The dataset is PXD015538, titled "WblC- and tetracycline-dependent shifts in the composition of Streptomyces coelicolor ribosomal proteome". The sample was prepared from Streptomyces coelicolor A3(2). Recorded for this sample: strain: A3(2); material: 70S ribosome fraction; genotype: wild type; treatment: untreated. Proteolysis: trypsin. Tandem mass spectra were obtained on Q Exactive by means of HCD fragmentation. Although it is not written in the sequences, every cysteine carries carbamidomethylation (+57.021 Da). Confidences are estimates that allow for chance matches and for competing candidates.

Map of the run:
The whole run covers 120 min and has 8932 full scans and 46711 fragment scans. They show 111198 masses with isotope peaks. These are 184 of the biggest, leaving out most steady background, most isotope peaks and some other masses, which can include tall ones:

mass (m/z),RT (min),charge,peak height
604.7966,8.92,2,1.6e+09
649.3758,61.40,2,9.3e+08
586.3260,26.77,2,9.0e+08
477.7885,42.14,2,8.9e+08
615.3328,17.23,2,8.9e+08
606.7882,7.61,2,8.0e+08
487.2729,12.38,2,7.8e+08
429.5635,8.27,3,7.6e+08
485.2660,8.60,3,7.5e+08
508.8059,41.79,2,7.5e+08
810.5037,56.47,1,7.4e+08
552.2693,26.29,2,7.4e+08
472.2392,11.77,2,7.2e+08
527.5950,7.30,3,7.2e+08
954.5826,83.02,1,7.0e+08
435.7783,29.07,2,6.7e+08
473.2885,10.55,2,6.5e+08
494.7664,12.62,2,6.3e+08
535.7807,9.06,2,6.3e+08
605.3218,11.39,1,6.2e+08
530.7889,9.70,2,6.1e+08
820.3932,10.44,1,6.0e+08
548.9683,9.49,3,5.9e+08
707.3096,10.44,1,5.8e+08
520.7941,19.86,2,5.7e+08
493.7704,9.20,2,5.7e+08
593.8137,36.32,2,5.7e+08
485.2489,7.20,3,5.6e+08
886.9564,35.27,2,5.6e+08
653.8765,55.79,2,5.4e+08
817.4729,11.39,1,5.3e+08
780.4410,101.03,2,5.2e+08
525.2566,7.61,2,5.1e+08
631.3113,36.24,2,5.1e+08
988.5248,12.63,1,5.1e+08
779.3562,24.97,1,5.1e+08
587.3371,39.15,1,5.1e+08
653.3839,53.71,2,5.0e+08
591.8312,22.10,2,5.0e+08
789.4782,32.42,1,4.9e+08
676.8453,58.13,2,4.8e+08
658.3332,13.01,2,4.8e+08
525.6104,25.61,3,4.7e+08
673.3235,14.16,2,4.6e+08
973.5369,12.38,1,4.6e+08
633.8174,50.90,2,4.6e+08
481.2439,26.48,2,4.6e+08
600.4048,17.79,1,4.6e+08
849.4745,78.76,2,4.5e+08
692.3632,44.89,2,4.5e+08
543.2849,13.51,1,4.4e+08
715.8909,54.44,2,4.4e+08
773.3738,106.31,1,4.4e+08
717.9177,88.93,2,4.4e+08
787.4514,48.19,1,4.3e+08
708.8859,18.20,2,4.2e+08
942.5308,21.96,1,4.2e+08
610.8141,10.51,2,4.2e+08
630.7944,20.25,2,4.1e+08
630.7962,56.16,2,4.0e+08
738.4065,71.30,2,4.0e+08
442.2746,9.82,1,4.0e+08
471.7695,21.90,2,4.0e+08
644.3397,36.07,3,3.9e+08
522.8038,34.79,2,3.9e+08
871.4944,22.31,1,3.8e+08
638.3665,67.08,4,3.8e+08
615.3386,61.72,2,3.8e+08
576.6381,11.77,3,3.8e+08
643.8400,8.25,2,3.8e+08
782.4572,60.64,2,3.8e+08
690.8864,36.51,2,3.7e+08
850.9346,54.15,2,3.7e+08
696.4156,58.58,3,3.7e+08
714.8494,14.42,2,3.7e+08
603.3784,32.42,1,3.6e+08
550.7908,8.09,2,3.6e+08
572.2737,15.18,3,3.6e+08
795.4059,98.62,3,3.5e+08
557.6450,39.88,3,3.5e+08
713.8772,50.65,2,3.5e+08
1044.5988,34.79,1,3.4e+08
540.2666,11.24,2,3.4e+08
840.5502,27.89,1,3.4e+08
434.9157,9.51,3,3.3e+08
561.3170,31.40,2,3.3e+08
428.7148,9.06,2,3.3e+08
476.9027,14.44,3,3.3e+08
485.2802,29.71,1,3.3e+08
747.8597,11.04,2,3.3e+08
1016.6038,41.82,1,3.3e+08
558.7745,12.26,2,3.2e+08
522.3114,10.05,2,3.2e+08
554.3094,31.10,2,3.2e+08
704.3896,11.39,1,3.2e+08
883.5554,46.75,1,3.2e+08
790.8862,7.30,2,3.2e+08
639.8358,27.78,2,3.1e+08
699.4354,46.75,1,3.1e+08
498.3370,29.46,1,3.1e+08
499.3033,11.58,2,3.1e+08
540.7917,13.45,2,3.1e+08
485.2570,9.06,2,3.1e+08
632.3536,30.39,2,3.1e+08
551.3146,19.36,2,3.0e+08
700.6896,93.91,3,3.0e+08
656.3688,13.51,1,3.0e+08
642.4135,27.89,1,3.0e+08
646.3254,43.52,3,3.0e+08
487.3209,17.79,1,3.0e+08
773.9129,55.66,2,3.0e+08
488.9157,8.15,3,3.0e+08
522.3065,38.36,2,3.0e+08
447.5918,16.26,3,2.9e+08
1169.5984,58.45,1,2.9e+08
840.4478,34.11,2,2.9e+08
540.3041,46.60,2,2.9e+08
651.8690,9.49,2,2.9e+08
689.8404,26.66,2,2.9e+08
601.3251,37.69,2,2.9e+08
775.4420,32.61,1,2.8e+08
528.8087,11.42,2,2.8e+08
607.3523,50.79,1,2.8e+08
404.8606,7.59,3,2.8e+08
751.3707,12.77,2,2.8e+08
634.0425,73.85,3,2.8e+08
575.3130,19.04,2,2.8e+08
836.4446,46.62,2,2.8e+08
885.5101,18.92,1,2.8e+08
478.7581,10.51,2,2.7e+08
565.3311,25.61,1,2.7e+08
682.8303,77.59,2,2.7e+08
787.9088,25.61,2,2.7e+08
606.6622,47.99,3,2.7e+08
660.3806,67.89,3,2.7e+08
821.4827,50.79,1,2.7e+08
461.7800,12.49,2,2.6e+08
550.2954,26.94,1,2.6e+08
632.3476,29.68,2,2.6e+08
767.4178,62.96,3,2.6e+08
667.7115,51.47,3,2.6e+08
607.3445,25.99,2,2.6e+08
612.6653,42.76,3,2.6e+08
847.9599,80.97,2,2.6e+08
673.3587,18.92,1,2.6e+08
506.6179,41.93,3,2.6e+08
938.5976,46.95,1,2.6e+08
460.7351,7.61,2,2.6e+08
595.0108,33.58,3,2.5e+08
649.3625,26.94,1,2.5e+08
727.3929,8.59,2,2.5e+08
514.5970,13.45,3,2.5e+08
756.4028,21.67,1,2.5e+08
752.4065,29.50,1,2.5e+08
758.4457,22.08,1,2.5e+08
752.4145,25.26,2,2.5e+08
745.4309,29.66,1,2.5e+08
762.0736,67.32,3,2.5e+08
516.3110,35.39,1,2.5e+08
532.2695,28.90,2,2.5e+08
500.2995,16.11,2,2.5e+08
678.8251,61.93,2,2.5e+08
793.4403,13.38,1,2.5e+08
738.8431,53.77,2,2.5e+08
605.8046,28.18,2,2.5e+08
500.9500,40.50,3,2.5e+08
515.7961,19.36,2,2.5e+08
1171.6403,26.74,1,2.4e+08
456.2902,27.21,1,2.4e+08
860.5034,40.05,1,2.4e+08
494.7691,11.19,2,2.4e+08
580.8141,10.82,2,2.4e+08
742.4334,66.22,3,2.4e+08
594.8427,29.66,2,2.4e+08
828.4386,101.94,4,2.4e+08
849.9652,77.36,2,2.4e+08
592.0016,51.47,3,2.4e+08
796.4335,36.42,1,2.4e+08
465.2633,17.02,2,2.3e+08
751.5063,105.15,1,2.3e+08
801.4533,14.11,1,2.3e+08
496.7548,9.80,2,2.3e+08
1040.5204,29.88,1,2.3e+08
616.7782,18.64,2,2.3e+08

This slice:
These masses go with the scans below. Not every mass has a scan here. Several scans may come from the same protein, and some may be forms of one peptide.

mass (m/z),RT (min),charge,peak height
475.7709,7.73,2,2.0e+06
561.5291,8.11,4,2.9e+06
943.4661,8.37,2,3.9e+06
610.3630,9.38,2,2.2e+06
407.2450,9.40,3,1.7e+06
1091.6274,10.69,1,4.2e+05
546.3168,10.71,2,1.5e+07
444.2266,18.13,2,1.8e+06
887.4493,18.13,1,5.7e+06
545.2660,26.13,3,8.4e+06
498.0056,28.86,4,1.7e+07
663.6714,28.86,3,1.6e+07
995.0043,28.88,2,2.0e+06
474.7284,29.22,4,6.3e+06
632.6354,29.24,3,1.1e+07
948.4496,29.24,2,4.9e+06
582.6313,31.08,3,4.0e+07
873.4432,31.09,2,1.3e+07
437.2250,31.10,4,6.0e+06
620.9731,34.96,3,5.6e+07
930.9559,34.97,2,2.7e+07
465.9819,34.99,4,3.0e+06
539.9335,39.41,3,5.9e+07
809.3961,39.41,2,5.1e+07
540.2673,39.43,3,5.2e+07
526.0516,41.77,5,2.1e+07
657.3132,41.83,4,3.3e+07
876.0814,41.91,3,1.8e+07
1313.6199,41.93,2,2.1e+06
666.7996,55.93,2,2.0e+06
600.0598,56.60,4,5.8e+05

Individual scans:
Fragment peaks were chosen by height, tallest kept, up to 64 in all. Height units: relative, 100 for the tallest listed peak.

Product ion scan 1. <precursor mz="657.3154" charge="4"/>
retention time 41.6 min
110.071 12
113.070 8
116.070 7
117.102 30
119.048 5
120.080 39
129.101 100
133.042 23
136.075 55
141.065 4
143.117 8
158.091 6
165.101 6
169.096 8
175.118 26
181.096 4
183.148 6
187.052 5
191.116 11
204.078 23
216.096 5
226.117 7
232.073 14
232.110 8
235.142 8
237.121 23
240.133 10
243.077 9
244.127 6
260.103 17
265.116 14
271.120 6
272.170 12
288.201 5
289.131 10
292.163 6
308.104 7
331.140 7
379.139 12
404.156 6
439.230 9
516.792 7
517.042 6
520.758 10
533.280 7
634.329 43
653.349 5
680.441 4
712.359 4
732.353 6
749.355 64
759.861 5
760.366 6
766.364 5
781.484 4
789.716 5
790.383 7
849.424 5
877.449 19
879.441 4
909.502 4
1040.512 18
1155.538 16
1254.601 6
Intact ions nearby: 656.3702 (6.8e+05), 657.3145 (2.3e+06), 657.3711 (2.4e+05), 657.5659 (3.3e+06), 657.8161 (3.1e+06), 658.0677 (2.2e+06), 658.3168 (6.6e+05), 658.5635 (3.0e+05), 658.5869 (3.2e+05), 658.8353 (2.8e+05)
Candidate: VCAFCKDKVTYVDYKDTNMLR, probability 99%
Ion assignments: 120.080 imm F, 133.042 imm C(cam), 136.075 imm Y, 158.091 y1-NH3, 175.118 y1, 204.078 int(CA-CO), 216.096 int(TN), 232.073 int(CA), 232.110 a2, 237.121 int(TY-CO), 244.127 int(KD), 260.103 b2, 265.116 int(TY), 288.201 y2, 289.131 int(CK), 292.163 int(YK), 308.104 int(FC), 331.140 b3, 379.139 int(CAF), 404.156 int(CKD), 439.230 y7^2+, 520.758 y8^2+, 533.280 y4, 634.329 y5, 749.355 y6, 759.861 y12^2+, 760.366 y12^2+ M+1, 789.716 y19^3+, 877.449 y7, 1040.512 y8, 1155.538 y9, 1254.601 y10

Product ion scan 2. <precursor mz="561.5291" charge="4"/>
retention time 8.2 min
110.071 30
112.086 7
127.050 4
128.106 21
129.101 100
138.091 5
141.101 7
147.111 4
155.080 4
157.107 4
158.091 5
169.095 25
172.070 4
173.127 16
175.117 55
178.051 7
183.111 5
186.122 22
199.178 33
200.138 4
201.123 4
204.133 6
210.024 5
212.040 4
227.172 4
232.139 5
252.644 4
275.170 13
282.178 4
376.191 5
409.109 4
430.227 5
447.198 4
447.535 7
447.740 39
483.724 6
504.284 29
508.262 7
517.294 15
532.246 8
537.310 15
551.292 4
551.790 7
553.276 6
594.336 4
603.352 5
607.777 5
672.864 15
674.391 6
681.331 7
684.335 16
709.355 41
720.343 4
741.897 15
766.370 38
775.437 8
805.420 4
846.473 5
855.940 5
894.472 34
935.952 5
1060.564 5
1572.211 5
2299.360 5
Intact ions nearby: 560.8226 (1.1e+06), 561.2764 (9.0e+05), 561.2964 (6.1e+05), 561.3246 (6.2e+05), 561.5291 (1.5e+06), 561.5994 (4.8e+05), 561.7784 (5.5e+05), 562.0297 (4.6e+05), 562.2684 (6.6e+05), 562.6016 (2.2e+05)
Candidate: VTGNCTQHQRDVATAVKNSR isolated at M+1, probability 90%; alternatively VTGN(deam)CTQHQRDVATAVKNSR, probability 5%
Either deamidation, or the instrument picked a heavier isotope.
Ion assignments, assuming the first: 110.071 imm H, 112.086 imm R-NH3, 157.107 y1-H2O, 158.091 y1-NH3, 173.127 a2, 175.117 y1, 183.111 b2-H2O, 201.123 b2, 252.644 y4^2+, 376.191 y3, 504.284 y4, 603.352 y5, 672.864 y12^2+, 674.391 y6, 681.331 y18^3+, 775.437 y7, 805.420 y14^2+, 846.473 y8, 855.940 y15^2+, 935.952 y16^2+, 1060.564 y10

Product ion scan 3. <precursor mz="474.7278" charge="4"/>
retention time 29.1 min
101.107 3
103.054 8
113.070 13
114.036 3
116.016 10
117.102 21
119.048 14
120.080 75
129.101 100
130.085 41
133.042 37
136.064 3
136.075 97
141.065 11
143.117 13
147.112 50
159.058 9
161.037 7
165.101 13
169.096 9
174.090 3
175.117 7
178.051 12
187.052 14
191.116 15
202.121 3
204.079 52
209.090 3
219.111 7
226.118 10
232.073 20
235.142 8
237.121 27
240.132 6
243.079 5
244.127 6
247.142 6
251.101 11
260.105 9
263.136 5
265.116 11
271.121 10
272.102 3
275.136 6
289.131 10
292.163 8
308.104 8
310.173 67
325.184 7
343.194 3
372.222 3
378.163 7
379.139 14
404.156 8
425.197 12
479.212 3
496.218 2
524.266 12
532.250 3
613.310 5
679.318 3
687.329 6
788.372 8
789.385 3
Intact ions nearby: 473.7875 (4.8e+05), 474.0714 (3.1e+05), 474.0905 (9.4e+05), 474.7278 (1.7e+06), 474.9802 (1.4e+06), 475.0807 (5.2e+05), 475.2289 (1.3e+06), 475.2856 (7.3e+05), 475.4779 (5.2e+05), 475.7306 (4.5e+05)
Candidate: VCAFCKDKVTYVDYK, probability 99%
Ion assignments: 101.107 imm K, 120.080 imm F, 129.101 y1-H2O, 130.085 y1-NH3, 133.042 imm C(cam), 136.075 imm Y, 147.112 y1, 260.105 b2, 292.163 y2-H2O, 310.173 y2, 343.194 int(DKV), 372.222 int(KDK), 378.163 int(YVD), 379.139 int(CAF), 404.156 int(CKD), 425.197 y3, 479.212 int(TYVD), 496.218 b8-H2O^2+, 524.266 y4, 532.250 int(CKDK), 687.329 y5, 788.372 y6

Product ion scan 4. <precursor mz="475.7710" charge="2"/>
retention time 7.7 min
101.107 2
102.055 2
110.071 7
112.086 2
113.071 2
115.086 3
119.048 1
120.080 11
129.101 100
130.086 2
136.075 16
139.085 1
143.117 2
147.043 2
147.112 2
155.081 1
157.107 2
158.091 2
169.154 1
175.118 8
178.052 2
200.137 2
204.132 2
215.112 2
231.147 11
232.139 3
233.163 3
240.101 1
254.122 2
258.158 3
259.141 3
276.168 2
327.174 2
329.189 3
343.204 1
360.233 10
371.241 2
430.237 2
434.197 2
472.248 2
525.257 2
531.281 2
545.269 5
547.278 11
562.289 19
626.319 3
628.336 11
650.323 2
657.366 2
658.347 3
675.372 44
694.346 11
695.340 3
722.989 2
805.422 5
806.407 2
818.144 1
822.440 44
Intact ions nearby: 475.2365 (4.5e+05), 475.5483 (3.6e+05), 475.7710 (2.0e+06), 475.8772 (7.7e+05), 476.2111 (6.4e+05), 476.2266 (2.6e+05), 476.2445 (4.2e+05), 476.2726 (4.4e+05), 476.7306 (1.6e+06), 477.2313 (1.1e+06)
Candidate: KFISDRGK, probability 99%
Ion assignments: 101.107 a1, 112.086 imm R-NH3, 120.080 imm F, 129.101 y1-H2O, 130.086 y1-NH3, 147.112 y1, 204.132 y2, 258.158 b2-H2O, 259.141 b2-NH3, 276.168 b2, 343.204 y3-NH3, 360.233 y3, 371.241 b3-H2O, 472.248 int(ISDR), 545.269 y5-NH3, 562.289 y5, 657.366 y6-H2O, 658.347 y6-NH3, 675.372 y6, 822.440 y7

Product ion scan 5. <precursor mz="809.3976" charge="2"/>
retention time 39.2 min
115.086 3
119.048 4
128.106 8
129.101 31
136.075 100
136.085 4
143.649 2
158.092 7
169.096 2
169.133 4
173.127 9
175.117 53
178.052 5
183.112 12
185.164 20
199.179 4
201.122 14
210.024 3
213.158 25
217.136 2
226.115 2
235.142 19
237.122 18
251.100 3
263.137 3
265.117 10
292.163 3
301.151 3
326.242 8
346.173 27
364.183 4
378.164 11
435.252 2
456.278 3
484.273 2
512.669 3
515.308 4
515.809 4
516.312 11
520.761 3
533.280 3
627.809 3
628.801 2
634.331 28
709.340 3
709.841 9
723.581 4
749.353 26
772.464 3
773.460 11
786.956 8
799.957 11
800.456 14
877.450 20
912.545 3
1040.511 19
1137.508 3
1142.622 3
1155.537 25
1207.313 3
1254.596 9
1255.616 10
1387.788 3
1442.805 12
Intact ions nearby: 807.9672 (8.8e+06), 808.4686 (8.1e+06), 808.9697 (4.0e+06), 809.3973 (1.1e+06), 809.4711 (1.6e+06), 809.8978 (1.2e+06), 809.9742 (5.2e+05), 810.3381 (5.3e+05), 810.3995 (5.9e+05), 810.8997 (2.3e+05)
Relative to scan 1, the neutral mass is about 1008.45 Da lighter. Recurring here: that scan's y4, y5, y6, y7, y8, y8^2+, y9 and y10.
Candidate: VTYVDYKDTNMLR, probability 99%
Ion assignments: 136.075 imm Y, 158.092 y1-NH3, 173.127 a2, 175.117 y1, 183.112 b2-H2O, 201.122 b2, 235.142 int(YV-CO), 237.122 int(TY-CO), 263.137 int(YV), 265.117 int(TY), 292.163 int(YK), 346.173 b3-H2O, 364.183 b3, 378.164 int(YVD), 520.761 y8^2+, 533.280 y4, 627.809 y10^2+, 634.331 y5, 709.340 y11^2+, 749.353 y6, 877.450 y7, 1040.511 y8, 1155.537 y9, 1254.596 y10

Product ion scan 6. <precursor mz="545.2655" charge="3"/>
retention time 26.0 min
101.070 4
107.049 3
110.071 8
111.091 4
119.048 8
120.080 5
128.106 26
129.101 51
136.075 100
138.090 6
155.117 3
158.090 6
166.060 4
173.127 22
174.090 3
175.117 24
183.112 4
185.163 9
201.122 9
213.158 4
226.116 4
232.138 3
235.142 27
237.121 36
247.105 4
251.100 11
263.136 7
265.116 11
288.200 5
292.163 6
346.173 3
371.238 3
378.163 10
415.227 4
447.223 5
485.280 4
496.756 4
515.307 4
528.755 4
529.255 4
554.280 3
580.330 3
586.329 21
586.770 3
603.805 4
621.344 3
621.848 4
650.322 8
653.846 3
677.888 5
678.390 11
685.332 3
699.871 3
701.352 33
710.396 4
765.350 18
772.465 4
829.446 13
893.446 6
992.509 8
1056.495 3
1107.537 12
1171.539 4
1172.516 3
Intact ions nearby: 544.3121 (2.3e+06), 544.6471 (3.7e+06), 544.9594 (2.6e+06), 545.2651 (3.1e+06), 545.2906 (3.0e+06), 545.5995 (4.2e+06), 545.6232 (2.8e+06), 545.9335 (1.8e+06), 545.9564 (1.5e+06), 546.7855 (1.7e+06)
Relative to scan 5, the neutral mass is about 15.99 Da heavier. The peaks in common include that scan's b2 and y1. Shifted by that mass, divided by the ion's charge: that scan's y5 to 650.322, y6 to 765.350, y7 to 893.446, y8 to 1056.495, y8^2+ to 528.755.
Candidate: VTYVDYKDTNM(ox)LR, probability 99%
Ion assignments: 136.075 imm Y, 158.090 y1-NH3, 173.127 a2, 175.117 y1, 183.112 b2-H2O, 201.122 b2, 288.200 y2, 346.173 b3-H2O, 371.238 y3-CH4SO, 378.163 int(YVD), 415.227 y7-CH4SO^2+, 447.223 y7^2+, 485.280 y4-CH4SO, 496.756 y8-CH4SO^2+, 528.755 y8^2+, 529.255 y8^2+ M+1, 586.329 y5-CH4SO, 650.322 y5, 701.352 y6-CH4SO, 765.350 y6, 829.446 y7-CH4SO, 893.446 y7, 992.509 y8-CH4SO, 1056.495 y8, 1107.537 y9-CH4SO, 1171.539 y9

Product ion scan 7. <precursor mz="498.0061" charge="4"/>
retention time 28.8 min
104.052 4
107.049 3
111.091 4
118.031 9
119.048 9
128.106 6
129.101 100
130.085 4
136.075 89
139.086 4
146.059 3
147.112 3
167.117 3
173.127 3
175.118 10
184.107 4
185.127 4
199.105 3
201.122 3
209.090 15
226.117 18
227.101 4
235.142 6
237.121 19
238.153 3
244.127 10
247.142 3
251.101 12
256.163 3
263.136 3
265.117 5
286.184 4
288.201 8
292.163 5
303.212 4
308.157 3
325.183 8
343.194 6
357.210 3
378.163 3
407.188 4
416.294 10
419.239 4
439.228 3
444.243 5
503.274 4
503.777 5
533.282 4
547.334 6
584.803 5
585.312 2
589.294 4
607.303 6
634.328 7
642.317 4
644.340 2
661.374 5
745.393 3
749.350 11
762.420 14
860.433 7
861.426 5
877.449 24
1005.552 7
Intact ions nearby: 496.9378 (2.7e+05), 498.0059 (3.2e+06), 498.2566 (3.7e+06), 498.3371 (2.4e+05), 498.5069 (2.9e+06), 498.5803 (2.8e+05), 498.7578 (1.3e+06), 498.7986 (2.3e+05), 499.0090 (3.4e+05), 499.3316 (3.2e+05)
Candidate: DKVTYVDYKDTNMLRK, probability 99%
Ion assignments: 104.052 imm M, 129.101 y1-H2O, 130.085 y1-NH3, 136.075 imm Y, 147.112 y1, 173.127 int(VT-CO), 201.122 int(VT), 226.117 b2-H2O, 227.101 b2-NH3, 235.142 int(YV-CO), 237.121 int(TY-CO), 244.127 b2, 263.136 int(YV), 265.117 int(TY), 286.184 y2-NH3, 292.163 int(YK), 303.212 y2, 325.183 b3-H2O, 343.194 b3, 378.163 int(YVD), 407.188 int(DYK), 416.294 y3, 439.228 y7^2+, 444.243 b4, 503.274 y8^2+, 503.777 y8^2+ M+1, 547.334 y4, 584.803 y9^2+, 589.294 b5-H2O, 607.303 b5, 642.317 y10^2+, 661.374 y5, 745.393 y6-NH3, 762.420 y6, 877.449 y7

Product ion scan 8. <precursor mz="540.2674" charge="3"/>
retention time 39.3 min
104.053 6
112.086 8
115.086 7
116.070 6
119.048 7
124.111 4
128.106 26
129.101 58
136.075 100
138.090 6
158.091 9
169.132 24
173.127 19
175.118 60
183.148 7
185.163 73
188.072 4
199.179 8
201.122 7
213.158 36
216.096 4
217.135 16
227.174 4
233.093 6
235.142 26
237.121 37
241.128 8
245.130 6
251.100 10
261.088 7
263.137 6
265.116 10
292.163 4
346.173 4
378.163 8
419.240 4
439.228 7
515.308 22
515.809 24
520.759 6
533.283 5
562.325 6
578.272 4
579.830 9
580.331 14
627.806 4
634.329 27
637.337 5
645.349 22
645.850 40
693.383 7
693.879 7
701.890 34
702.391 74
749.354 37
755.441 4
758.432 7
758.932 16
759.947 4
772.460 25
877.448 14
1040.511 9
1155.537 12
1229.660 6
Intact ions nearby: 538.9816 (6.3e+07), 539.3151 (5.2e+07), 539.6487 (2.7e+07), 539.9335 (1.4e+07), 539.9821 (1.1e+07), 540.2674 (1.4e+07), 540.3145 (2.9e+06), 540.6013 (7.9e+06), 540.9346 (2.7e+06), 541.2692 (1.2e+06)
Candidate: VTYVDYKDTNMLR isolated at M+1, probability 99%
Ion assignments: 104.053 imm M, 112.086 imm R-NH3, 136.075 imm Y, 158.091 y1-NH3, 173.127 a2, 175.118 y1, 201.122 b2, 346.173 b3-H2O, 378.163 int(YVD), 419.240 y3, 439.228 y7^2+, 520.759 y8^2+, 533.283 y4, 578.272 b5, 627.806 y10^2+, 634.329 y5, 749.354 y6, 877.448 y7, 1040.511 y8, 1155.537 y9

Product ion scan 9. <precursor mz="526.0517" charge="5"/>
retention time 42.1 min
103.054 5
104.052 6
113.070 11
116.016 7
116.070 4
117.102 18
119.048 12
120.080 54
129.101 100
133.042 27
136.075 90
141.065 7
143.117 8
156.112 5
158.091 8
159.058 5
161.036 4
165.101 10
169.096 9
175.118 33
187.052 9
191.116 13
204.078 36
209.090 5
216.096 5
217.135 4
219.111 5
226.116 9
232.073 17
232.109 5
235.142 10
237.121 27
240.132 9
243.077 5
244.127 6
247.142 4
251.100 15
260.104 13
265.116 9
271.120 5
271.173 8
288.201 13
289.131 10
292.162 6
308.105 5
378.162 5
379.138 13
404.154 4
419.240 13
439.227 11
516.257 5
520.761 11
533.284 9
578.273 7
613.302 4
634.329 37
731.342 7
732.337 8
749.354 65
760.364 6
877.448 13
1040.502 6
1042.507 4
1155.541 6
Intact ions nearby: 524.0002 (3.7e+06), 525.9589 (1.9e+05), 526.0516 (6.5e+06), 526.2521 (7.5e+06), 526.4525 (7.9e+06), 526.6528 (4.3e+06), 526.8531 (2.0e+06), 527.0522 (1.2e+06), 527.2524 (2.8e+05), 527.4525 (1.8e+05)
Same neutral mass as scan 1, in a different charge state. The peaks in common include that scan's y4, y5, y6, y7, y7^2+, y8, y8^2+ and y9.
Candidate: VCAFCKDKVTYVDYKDTNMLR, probability 99%
Ion assignments: 104.052 imm M, 120.080 imm F, 133.042 imm C(cam), 136.075 imm Y, 158.091 y1-NH3, 175.118 y1, 191.116 int(AF-CO), 204.078 int(CA-CO), 216.096 int(TN), 219.111 int(AF), 232.073 int(CA), 232.109 a2, 237.121 int(TY-CO), 244.127 int(KD), 260.104 b2, 265.116 int(TY), 271.173 y2-NH3, 288.201 y2, 289.131 int(CK), 292.162 int(YK), 308.105 int(FC), 378.162 int(YVD), 379.138 int(CAF), 404.154 int(CKD), 419.240 y3, 439.227 y7^2+, 516.257 y4-NH3, 520.761 y8^2+, 533.284 y4, 578.273 y9^2+, 634.329 y5, 731.342 y6-H2O, 749.354 y6, 877.448 y7, 1040.502 y8, 1155.541 y9

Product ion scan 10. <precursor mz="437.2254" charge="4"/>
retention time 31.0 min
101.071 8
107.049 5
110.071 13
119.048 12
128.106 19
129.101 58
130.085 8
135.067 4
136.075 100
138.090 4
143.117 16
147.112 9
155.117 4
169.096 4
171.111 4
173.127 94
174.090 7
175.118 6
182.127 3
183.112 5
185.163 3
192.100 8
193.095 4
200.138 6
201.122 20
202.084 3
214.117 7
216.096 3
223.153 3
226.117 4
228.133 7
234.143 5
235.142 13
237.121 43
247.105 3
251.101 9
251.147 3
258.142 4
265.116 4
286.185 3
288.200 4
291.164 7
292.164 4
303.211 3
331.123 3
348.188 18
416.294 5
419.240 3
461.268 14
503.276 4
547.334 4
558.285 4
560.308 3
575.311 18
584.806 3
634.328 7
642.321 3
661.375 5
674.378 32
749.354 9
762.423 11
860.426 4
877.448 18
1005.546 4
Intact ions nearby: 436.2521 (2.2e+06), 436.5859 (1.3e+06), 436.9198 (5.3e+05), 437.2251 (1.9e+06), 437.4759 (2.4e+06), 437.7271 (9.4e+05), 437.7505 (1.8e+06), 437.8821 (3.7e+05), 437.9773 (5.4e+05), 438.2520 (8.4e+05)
Against scan 5, the neutral mass is about 128.09 Da heavier. Recurring here: scan 5's b2. Shifted by that mass: scan 5's y1 to 303.211 (y2 here), y4 to 661.375 (y5 here), y5 to 762.423 (y6 here), y6 to 877.448 (y7 here), y7 to 1005.546 (y8 here).
Candidate: VTYVDYKDTNMLRK, probability 99%
Ion assignments: 129.101 y1-H2O, 130.085 y1-NH3, 136.075 imm Y, 147.112 y1, 173.127 a2, 183.112 b2-H2O, 200.138 y3-NH3^2+, 201.122 b2, 216.096 int(TN), 237.121 int(TY-CO), 247.105 int(TY-H2O), 265.116 int(TY), 286.185 y2-NH3, 292.164 int(YK), 303.211 y2, 331.123 int(DTN), 416.294 y3, 503.276 y8^2+, 547.334 y4, 584.806 y9^2+, 642.321 y10^2+, 661.375 y5, 762.423 y6, 860.426 y7-NH3, 877.448 y7, 1005.546 y8

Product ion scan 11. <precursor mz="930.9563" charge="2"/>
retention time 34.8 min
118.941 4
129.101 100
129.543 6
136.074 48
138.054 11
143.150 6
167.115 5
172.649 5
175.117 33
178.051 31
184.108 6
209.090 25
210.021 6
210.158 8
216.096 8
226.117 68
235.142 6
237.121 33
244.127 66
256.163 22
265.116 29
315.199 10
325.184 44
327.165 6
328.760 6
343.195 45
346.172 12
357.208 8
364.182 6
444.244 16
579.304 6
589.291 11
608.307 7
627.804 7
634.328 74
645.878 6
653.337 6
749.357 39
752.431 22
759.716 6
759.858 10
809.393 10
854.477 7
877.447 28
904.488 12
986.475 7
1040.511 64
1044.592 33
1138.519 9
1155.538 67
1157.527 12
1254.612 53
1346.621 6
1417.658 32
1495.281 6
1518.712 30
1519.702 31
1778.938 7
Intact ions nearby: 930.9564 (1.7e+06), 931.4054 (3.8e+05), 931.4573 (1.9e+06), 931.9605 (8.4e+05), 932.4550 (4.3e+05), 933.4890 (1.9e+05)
Compared with scan 7, this peptide measures about 128.10 Da lighter. The peaks in common include that scan's b2, b3 and b4. Shifted by that mass: scan 7's y2 to 175.117 (y1 here), y6 to 634.328 (y5 here), y7 to 749.357 (y6 here).
Candidate: DKVTYVDYKDTNMLR, probability 99%
Ion assignments: 136.074 imm Y, 175.117 y1, 216.096 int(TN), 226.117 b2-H2O, 237.121 int(TY-CO), 244.127 b2, 265.116 int(TY), 315.199 a3, 325.184 b3-H2O, 343.195 b3, 346.172 int(VTY-H2O), 364.182 int(VTY), 444.244 b4, 589.291 b5-H2O, 627.804 y10^2+, 634.328 y5, 749.357 y6, 759.858 y12^2+, 809.393 y13^2+, 877.447 y7, 1040.511 y8, 1138.519 y9-NH3, 1155.538 y9, 1254.612 y10, 1417.658 y11, 1518.712 y12

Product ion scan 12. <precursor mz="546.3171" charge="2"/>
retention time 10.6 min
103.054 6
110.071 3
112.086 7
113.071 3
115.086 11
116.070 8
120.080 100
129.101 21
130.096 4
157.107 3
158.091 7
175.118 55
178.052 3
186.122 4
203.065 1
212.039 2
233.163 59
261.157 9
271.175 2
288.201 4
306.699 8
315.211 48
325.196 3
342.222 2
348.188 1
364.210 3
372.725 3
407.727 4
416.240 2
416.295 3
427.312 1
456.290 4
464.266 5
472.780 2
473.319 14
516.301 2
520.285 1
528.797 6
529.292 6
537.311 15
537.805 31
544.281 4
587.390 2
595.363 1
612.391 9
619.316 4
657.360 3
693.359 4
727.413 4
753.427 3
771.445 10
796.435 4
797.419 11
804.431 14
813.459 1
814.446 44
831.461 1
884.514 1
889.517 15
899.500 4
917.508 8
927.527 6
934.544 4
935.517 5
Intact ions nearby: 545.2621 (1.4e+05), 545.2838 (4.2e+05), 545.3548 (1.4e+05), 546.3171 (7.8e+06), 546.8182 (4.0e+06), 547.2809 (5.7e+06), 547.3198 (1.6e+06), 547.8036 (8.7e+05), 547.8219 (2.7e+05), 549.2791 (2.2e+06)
Candidate: FISDRGKIR, probability 99%
Ion assignments: 112.086 imm R-NH3, 120.080 imm F, 157.107 y1-H2O, 158.091 y1-NH3, 175.118 y1, 186.122 int(GK), 203.065 int(SD), 233.163 a2, 261.157 b2, 271.175 y2-NH3, 288.201 y2, 306.699 y5-NH3^2+, 315.211 y5^2+, 342.222 int(RGK), 348.188 b3, 364.210 y6-NH3^2+, 372.725 y6^2+, 407.727 y7-NH3^2+, 416.240 y7^2+, 416.295 y3, 456.290 y4-NH3, 464.266 y8-NH3^2+, 472.780 y8^2+, 473.319 y4, 537.311 precursor-H2O^2+, 537.805 precursor-NH3^2+, 612.391 y5-NH3, 619.316 b5, 727.413 y6-NH3, 804.431 b7, 813.459 y7-H2O, 814.446 y7-NH3, 889.517 a8, 899.500 b8-H2O, 917.508 b8, 927.527 y8-NH3

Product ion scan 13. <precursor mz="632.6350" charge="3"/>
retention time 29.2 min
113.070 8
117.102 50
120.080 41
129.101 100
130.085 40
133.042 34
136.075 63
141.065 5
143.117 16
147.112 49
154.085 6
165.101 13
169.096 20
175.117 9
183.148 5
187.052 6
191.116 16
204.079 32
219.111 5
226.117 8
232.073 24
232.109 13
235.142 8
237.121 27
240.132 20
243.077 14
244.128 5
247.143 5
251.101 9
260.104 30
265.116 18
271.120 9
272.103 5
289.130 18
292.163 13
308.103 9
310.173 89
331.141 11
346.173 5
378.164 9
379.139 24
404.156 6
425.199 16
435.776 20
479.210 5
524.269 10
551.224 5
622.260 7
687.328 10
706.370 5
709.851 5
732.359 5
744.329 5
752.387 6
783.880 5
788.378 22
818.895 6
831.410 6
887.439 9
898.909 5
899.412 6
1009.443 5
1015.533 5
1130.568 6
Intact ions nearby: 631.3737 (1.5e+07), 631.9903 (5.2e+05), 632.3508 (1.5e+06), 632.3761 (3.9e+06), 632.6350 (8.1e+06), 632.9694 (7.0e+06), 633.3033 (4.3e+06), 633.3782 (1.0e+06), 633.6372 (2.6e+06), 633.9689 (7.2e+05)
The same neutral mass as scan 3, at another charge and at about the same time. The peaks in common include that scan's b2, y1, y2, y3, y4, y5 and y6.
Candidate: VCAFCKDKVTYVDYK, probability 99%
Ion assignments: 120.080 imm F, 129.101 y1-H2O, 130.085 y1-NH3, 133.042 imm C(cam), 136.075 imm Y, 147.112 y1, 191.116 int(AF-CO), 204.079 int(CA-CO), 219.111 int(AF), 232.073 int(CA), 232.109 a2, 237.121 int(TY-CO), 244.128 int(KD), 260.104 b2, 265.116 int(TY), 289.130 int(CK), 292.163 y2-H2O, 308.103 int(FC), 310.173 y2, 331.141 b3, 378.164 int(YVD), 379.139 int(CAF), 404.156 int(CKD), 425.199 y3, 479.210 int(TYVD), 524.269 y4, 551.224 int(FCKD), 687.328 y5, 709.851 y11^2+, 788.378 y6, 818.895 y13^2+, 887.439 y7, 898.909 y14^2+, 899.412 y14^2+ M+1, 1009.443 b8, 1015.533 y8, 1130.568 y9

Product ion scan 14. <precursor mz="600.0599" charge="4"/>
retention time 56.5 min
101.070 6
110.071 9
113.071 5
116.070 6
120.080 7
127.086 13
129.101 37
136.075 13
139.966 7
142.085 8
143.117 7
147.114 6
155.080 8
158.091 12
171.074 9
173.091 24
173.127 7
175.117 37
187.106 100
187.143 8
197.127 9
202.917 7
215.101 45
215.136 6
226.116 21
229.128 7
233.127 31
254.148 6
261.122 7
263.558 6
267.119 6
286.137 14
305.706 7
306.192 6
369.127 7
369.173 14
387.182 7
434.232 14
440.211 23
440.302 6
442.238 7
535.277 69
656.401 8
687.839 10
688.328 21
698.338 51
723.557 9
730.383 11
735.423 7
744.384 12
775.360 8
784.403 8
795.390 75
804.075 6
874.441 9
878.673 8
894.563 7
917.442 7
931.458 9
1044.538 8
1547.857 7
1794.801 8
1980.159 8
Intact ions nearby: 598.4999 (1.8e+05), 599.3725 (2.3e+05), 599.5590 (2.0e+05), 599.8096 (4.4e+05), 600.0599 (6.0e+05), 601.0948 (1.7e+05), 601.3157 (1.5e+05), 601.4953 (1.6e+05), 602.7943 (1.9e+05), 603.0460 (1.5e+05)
Candidate: DVATAVKN(deam)SREMALLPYTSTAR isolated at M+2, probability 90%
Ion assignments: 136.075 imm Y, 155.080 int(AT-H2O), 158.091 y1-NH3, 173.091 int(AT), 175.117 y1, 187.106 a2, 215.101 b2, 229.128 y2-NH3, 233.127 int(PY-CO), 261.122 int(PY), 286.137 b3, 369.173 b4-H2O, 387.182 b4, 434.232 y4, 440.211 b5-H2O, 535.277 y5, 687.839 b13^2+, 698.338 y6, 744.384 b14^2+, 795.390 y7

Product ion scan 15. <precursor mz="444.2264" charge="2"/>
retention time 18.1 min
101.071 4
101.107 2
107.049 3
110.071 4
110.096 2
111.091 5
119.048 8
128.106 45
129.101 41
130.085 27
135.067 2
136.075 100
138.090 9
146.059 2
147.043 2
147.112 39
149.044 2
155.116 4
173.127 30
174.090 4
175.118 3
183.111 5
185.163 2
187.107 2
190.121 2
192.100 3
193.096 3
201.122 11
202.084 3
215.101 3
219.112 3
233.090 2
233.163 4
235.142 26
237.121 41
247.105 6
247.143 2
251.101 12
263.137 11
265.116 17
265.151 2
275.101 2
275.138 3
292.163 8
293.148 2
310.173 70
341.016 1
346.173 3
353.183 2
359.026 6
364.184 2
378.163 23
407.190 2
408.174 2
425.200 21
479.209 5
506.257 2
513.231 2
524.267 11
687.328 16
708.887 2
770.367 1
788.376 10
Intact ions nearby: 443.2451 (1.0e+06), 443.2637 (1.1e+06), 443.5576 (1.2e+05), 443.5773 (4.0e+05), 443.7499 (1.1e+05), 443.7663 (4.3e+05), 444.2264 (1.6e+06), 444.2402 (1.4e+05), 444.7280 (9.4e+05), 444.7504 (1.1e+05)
Relative to scan 5, the neutral mass is about 730.34 Da lighter. Shared peaks include scan 5's b2 and b3. Moved by the same mass: scan 5's y7 to 147.112 (y1 here), y8 to 310.173 (y2 here), y9 to 425.200 (y3 here).
Candidate: VTYVDYK, probability 99%
Ion assignments: 101.107 imm K, 129.101 y1-H2O, 130.085 y1-NH3, 136.075 imm Y, 147.112 y1, 173.127 a2, 183.111 b2-H2O, 187.107 int(VD-CO), 201.122 b2, 215.101 int(VD), 235.142 int(YV-CO), 237.121 int(TY-CO), 247.105 int(TY-H2O), 263.137 int(YV), 265.116 int(TY), 292.163 y2-H2O, 293.148 y2-NH3, 310.173 y2, 346.173 b3-H2O, 364.184 b3, 378.163 int(YVD), 407.190 y3-H2O, 408.174 y3-NH3, 425.200 y3, 479.209 int(TYVD), 506.257 y4-H2O, 524.267 y4, 687.328 y5, 770.367 y6-H2O, 788.376 y6

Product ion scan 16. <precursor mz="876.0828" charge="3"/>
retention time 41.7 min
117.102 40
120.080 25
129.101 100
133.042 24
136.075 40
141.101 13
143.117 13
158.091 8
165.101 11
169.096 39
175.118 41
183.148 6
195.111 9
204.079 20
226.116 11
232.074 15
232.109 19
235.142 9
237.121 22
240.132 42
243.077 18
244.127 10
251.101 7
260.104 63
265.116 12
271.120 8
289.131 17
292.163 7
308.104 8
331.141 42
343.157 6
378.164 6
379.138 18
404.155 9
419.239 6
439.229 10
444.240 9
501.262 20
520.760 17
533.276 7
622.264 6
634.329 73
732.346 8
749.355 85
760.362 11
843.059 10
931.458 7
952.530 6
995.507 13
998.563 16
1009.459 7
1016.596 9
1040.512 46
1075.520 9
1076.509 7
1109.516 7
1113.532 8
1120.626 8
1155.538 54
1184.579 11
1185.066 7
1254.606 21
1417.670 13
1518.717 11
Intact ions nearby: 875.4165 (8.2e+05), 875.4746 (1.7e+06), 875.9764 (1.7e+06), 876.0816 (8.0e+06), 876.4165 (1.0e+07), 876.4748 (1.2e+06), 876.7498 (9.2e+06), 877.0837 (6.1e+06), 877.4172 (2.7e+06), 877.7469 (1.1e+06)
The same neutral mass as scan 9, in a different charge state and at about the same time. Shared peaks include that scan's y1, y3, y5, y6, y7^2+, y8, y8^2+ and y9.
Candidate: VCAFCKDKVTYVDYKDTNMLR, probability 99%
Ion assignments: 120.080 imm F, 133.042 imm C(cam), 136.075 imm Y, 158.091 y1-NH3, 175.118 y1, 204.079 int(CA-CO), 232.074 int(CA), 232.109 a2, 237.121 int(TY-CO), 244.127 int(KD), 260.104 b2, 265.116 int(TY), 289.131 int(CK), 292.163 int(YK), 308.104 int(FC), 331.141 b3, 378.164 int(YVD), 379.138 int(CAF), 404.155 int(CKD), 419.239 y3, 439.229 y7^2+, 444.240 int(DKVT), 520.760 y8^2+, 634.329 y5, 749.355 y6, 843.059 y20^3+, 1009.459 b8, 1040.512 y8, 1155.538 y9, 1254.606 y10, 1417.670 y11, 1518.717 y12

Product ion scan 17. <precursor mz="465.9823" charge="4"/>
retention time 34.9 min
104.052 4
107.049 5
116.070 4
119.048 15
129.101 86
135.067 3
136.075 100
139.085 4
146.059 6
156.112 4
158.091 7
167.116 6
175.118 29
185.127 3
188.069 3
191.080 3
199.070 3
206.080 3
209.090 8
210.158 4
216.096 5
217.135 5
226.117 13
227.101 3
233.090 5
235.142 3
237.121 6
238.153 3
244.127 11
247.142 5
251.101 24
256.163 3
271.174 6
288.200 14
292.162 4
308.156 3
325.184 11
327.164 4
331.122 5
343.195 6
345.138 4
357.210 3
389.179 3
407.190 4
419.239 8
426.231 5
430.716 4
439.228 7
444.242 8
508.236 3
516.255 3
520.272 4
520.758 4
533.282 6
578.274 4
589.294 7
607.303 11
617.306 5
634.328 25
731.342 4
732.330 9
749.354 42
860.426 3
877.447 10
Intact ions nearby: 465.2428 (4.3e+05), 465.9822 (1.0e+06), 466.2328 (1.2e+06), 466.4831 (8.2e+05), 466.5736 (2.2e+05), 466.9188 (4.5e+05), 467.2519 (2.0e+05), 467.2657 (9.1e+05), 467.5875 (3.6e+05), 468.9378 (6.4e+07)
The same neutral mass as scan 11, in a different charge state and at about the same time. Recurring here: that scan's b2, b3, b4, y1, y5, y6 and y7.
Candidate: DKVTYVDYKDTNMLR, probability 98%
Ion assignments: 104.052 imm M, 136.075 imm Y, 158.091 y1-NH3, 175.118 y1, 216.096 int(TN), 226.117 b2-H2O, 227.101 b2-NH3, 244.127 b2, 271.174 y2-NH3, 288.200 y2, 292.162 int(YK), 325.184 b3-H2O, 331.122 int(DTN), 343.195 b3, 407.190 int(DYK), 419.239 y3, 426.231 b4-H2O, 430.716 y7-NH3^2+, 439.228 y7^2+, 444.242 b4, 508.236 int(YKDT), 516.255 y4-NH3, 520.758 y8^2+, 533.282 y4, 578.274 y9^2+, 589.294 b5-H2O, 607.303 b5, 617.306 y5-NH3, 634.328 y5, 731.342 y6-H2O, 732.330 y6-NH3, 749.354 y6, 860.426 y7-NH3, 877.447 y7

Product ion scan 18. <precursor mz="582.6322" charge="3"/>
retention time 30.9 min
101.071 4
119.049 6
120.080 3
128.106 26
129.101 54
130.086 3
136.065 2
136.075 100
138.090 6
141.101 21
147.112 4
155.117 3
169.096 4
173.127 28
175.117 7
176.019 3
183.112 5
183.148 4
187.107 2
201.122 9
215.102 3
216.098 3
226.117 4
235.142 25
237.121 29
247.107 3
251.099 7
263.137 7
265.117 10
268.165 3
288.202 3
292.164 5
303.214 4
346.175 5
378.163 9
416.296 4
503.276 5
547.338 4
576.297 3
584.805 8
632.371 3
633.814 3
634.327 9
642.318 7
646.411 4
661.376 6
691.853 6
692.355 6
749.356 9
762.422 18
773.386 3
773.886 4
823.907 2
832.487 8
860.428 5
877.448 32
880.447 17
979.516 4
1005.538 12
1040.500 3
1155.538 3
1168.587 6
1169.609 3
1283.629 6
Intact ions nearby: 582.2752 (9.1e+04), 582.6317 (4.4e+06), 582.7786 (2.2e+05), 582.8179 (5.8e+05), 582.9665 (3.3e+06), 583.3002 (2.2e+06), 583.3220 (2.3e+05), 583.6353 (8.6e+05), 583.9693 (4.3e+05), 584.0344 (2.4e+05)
The same neutral mass as scan 10, in a different charge state and at about the same time. Recurring here: that scan's y4, y5, y6, y7, y8, y8^2+, y9^2+ and y10^2+.
Candidate: VTYVDYKDTNMLRK, probability 99%
Ion assignments: 129.101 y1-H2O, 130.086 y1-NH3, 136.075 imm Y, 147.112 y1, 173.127 a2, 183.112 b2-H2O, 187.107 int(VD-CO), 201.122 b2, 215.102 int(VD), 216.098 int(TN), 235.142 int(YV-CO), 237.121 int(TY-CO), 247.107 int(TY-H2O), 263.137 int(YV), 265.117 int(TY), 292.164 int(YK), 303.214 y2, 346.175 b3-H2O, 378.163 int(YVD), 416.296 y3, 503.276 y8^2+, 547.338 y4, 576.297 y9-NH3^2+, 584.805 y9^2+, 633.814 y10-NH3^2+, 642.318 y10^2+, 661.376 y5, 691.853 y11^2+, 692.355 y11^2+ M+1, 762.422 y6, 773.386 y12^2+, 773.886 y12^2+ M+1, 823.907 y13^2+, 860.428 y7-NH3, 877.448 y7, 1005.538 y8, 1283.629 y10

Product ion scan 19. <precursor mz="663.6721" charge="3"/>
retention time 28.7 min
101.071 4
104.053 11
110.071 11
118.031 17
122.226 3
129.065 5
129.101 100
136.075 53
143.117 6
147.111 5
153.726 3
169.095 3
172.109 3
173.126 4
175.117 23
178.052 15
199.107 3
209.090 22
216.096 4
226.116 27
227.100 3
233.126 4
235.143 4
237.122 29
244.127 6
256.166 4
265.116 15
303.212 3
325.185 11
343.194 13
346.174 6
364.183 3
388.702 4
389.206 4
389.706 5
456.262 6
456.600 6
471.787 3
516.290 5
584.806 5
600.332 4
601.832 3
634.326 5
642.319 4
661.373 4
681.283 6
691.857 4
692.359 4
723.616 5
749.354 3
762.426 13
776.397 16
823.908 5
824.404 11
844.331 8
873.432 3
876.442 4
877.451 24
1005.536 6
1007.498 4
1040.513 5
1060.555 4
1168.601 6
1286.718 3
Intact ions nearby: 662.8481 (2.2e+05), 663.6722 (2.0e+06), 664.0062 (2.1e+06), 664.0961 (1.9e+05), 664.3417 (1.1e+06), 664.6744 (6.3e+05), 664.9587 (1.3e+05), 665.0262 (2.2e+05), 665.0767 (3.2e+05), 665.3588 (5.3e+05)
Same neutral mass as scan 7, at another charge and at about the same time. Shared peaks include scan 7's b3, y1, y2, y5, y6, y7, y9^2+ and y10^2+.
Candidate: DKVTYVDYKDTNMLRK, probability 99%
Ion assignments: 104.053 imm M, 129.101 y1-H2O, 136.075 imm Y, 147.111 y1, 226.116 b2-H2O, 227.100 b2-NH3, 244.127 b2, 303.212 y2, 325.185 b3-H2O, 343.194 b3, 346.174 int(VTY-H2O), 364.183 int(VTY), 584.806 y9^2+, 642.319 y10^2+, 661.373 y5, 691.857 y11^2+, 692.359 y11^2+ M+1, 762.426 y6, 823.908 y13^2+, 824.404 y13^2+ M+1, 873.432 y14^2+, 877.451 y7, 1005.536 y8, 1168.601 y9

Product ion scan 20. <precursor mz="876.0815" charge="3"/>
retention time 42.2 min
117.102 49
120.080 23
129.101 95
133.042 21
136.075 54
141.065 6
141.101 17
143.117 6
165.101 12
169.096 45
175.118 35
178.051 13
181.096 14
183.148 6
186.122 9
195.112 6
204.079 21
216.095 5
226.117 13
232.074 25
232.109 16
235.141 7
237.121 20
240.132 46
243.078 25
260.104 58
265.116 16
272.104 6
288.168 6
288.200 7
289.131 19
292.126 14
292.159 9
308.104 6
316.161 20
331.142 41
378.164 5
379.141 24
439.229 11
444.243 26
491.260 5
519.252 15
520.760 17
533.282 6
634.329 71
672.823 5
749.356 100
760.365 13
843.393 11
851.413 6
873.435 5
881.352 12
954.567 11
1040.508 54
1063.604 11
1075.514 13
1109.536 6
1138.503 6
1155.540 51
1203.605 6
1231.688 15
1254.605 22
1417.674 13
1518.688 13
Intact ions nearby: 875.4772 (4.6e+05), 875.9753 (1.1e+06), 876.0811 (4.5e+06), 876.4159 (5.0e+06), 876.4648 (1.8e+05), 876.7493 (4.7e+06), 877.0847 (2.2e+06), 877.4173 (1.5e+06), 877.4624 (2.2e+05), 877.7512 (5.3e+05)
The same neutral mass as scan 9, in a different charge state and at about the same time. Shared peaks include that scan's y2, y4, y5, y6, y7^2+, y8, y8^2+ and y9.
Candidate: VCAFCKDKVTYVDYKDTNMLR, probability 99%
Ion assignments: 120.080 imm F, 133.042 imm C(cam), 136.075 imm Y, 175.118 y1, 204.079 int(CA-CO), 216.095 int(TN), 232.074 int(CA), 232.109 a2, 237.121 int(TY-CO), 260.104 b2, 265.116 int(TY), 288.200 y2, 289.131 int(CK), 308.104 int(FC), 331.142 b3, 378.164 int(YVD), 379.141 int(CAF), 439.229 y7^2+, 444.243 int(DKVT), 520.760 y8^2+, 533.282 y4, 634.329 y5, 749.356 y6, 873.435 y14^2+, 881.352 b7, 1040.508 y8, 1138.503 y9-NH3, 1155.540 y9, 1254.605 y10, 1417.674 y11

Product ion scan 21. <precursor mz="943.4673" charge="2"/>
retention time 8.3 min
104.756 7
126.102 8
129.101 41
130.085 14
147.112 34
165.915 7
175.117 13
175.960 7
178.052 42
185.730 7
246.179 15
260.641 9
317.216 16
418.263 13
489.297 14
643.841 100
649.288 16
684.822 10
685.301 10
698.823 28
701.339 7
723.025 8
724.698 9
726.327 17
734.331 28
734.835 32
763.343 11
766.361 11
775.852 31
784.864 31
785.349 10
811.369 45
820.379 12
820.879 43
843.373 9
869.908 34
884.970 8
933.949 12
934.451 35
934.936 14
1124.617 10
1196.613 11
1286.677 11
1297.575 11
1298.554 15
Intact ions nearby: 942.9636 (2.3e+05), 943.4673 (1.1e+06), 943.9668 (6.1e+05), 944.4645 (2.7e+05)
Candidate: VTGNCTQHQRDVATAVK isolated at M+1, probability 90%
Ion assignments: 129.101 y1-H2O, 130.085 y1-NH3, 147.112 y1, 246.179 y2, 317.216 y3, 418.263 y4, 489.297 y5, 649.288 b11^2+, 698.823 b12^2+, 734.331 b13^2+, 734.835 b13^2+ M+1, 775.852 b14-H2O^2+, 784.864 b14^2+, 811.369 b15-H2O^2+, 820.379 b15^2+, 820.879 b15^2+ M+1, 869.908 b16^2+, 933.949 precursor-H2O^2+, 934.451 precursor-NH3^2+, 1124.617 y10, 1297.575 b11

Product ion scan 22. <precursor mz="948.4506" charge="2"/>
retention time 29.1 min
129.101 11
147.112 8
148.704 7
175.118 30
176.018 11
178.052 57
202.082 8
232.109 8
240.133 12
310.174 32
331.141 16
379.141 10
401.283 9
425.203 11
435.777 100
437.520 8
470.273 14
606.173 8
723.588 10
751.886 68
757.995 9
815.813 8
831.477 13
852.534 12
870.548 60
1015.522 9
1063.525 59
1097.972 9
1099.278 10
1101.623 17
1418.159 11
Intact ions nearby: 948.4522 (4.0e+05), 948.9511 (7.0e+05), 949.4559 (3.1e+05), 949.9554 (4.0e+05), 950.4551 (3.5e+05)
The same neutral mass as scan 13, in a different charge state and at about the same time. Recurring here: scan 13's b3, y1, y2 and y3.
Candidate: VCAFCKDKVTYVDYK, probability 90%
Ion assignments: 129.101 y1-H2O, 147.112 y1, 232.109 a2, 310.174 y2, 331.141 b3, 425.203 y3

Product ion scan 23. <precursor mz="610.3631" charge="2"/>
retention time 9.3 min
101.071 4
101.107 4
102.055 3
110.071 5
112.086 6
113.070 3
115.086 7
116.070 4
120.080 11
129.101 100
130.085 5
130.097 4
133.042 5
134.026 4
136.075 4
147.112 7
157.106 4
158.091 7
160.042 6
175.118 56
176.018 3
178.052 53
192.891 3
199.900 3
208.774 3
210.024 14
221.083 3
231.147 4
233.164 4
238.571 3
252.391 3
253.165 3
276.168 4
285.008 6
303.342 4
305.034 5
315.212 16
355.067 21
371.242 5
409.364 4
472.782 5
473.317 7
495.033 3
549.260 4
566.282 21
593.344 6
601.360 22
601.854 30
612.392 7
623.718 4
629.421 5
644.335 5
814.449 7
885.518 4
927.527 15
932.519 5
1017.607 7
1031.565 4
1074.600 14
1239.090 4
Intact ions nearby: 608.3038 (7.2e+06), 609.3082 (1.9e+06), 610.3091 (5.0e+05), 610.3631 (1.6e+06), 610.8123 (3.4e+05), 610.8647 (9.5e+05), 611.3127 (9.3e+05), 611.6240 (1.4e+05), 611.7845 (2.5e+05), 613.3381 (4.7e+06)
Against scan 12, this peptide measures about 128.09 Da heavier. The peaks in common include that scan's y1, y4, y5^2+ and y8^2+. Shifted by that mass: scan 12's b7 to 932.519 (b8 here).
Candidate: KFISDRGKIR, probability 99%
Ion assignments: 101.107 a1, 112.086 imm R-NH3, 120.080 imm F, 157.106 y1-H2O, 158.091 y1-NH3, 175.118 y1, 276.168 b2, 315.212 y5^2+, 371.242 b3-H2O, 472.782 y8^2+, 473.317 y4, 601.360 precursor-H2O^2+, 601.854 precursor-NH3^2+, 612.392 y5-NH3, 629.421 y5, 814.449 y7-NH3, 927.527 y8-NH3, 932.519 b8, 1074.600 y9-NH3

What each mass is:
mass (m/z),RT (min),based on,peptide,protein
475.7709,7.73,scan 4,KFISDRGK,rpsR1
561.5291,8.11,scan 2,VTGNCTQHQRDVATAVKNSR isolated at M+1,rpsR1
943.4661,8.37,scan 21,VTGNCTQHQRDVATAVK isolated at M+1,rpsR1
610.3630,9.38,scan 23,KFISDRGKIR,rpsR1
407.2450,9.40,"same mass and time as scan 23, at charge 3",KFISDRGKIR,rpsR1
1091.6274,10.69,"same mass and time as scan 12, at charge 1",FISDRGKIR,rpsR1
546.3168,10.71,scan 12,FISDRGKIR,rpsR1
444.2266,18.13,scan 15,VTYVDYK,rpsR1 (or a close relative)
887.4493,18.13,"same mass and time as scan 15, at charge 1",VTYVDYK,rpsR1 (or a close relative)
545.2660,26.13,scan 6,VTYVDYKDTNM(ox)LR,rpsR1
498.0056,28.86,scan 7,DKVTYVDYKDTNMLRK,rpsR1
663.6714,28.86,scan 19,DKVTYVDYKDTNMLRK,rpsR1
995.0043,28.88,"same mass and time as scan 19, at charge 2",DKVTYVDYKDTNMLRK,rpsR1
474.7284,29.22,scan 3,VCAFCKDKVTYVDYK,rpsR1
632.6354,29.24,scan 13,VCAFCKDKVTYVDYK,rpsR1
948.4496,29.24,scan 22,VCAFCKDKVTYVDYK,rpsR1
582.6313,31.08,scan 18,VTYVDYKDTNMLRK,rpsR1
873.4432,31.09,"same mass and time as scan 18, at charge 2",VTYVDYKDTNMLRK,rpsR1
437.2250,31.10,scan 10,VTYVDYKDTNMLRK,rpsR1
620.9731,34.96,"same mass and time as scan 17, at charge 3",DKVTYVDYKDTNMLR,rpsR1
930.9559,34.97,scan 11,DKVTYVDYKDTNMLR,rpsR1
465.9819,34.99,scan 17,DKVTYVDYKDTNMLR,rpsR1
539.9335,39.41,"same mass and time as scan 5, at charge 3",VTYVDYKDTNMLR,rpsR1
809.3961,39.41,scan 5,VTYVDYKDTNMLR,rpsR1
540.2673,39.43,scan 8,VTYVDYKDTNMLR isolated at M+1,rpsR1
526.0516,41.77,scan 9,VCAFCKDKVTYVDYKDTNMLR,rpsR1
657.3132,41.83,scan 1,VCAFCKDKVTYVDYKDTNMLR,rpsR1
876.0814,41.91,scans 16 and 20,VCAFCKDKVTYVDYKDTNMLR,rpsR1
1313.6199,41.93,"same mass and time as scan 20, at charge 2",VCAFCKDKVTYVDYKDTNMLR,rpsR1
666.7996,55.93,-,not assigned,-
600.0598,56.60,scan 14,DVATAVKN(deam)SREMALLPYTSTAR isolated at M+2,rpsR1

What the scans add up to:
- Scans 1, 2, 3, 4, 5, 6, 7, 8, 9, 10, 11, 12, 13, 14, 15, 16, 17, 18, 19, 20, 21, 22 and 23: 13 peptides of Small ribosomal subunit protein bS18A (rpsR1, P66470). These scans cover residues 13-43 and 47-78 of its 78 residues. 1 of the peptides could also come from a close relative.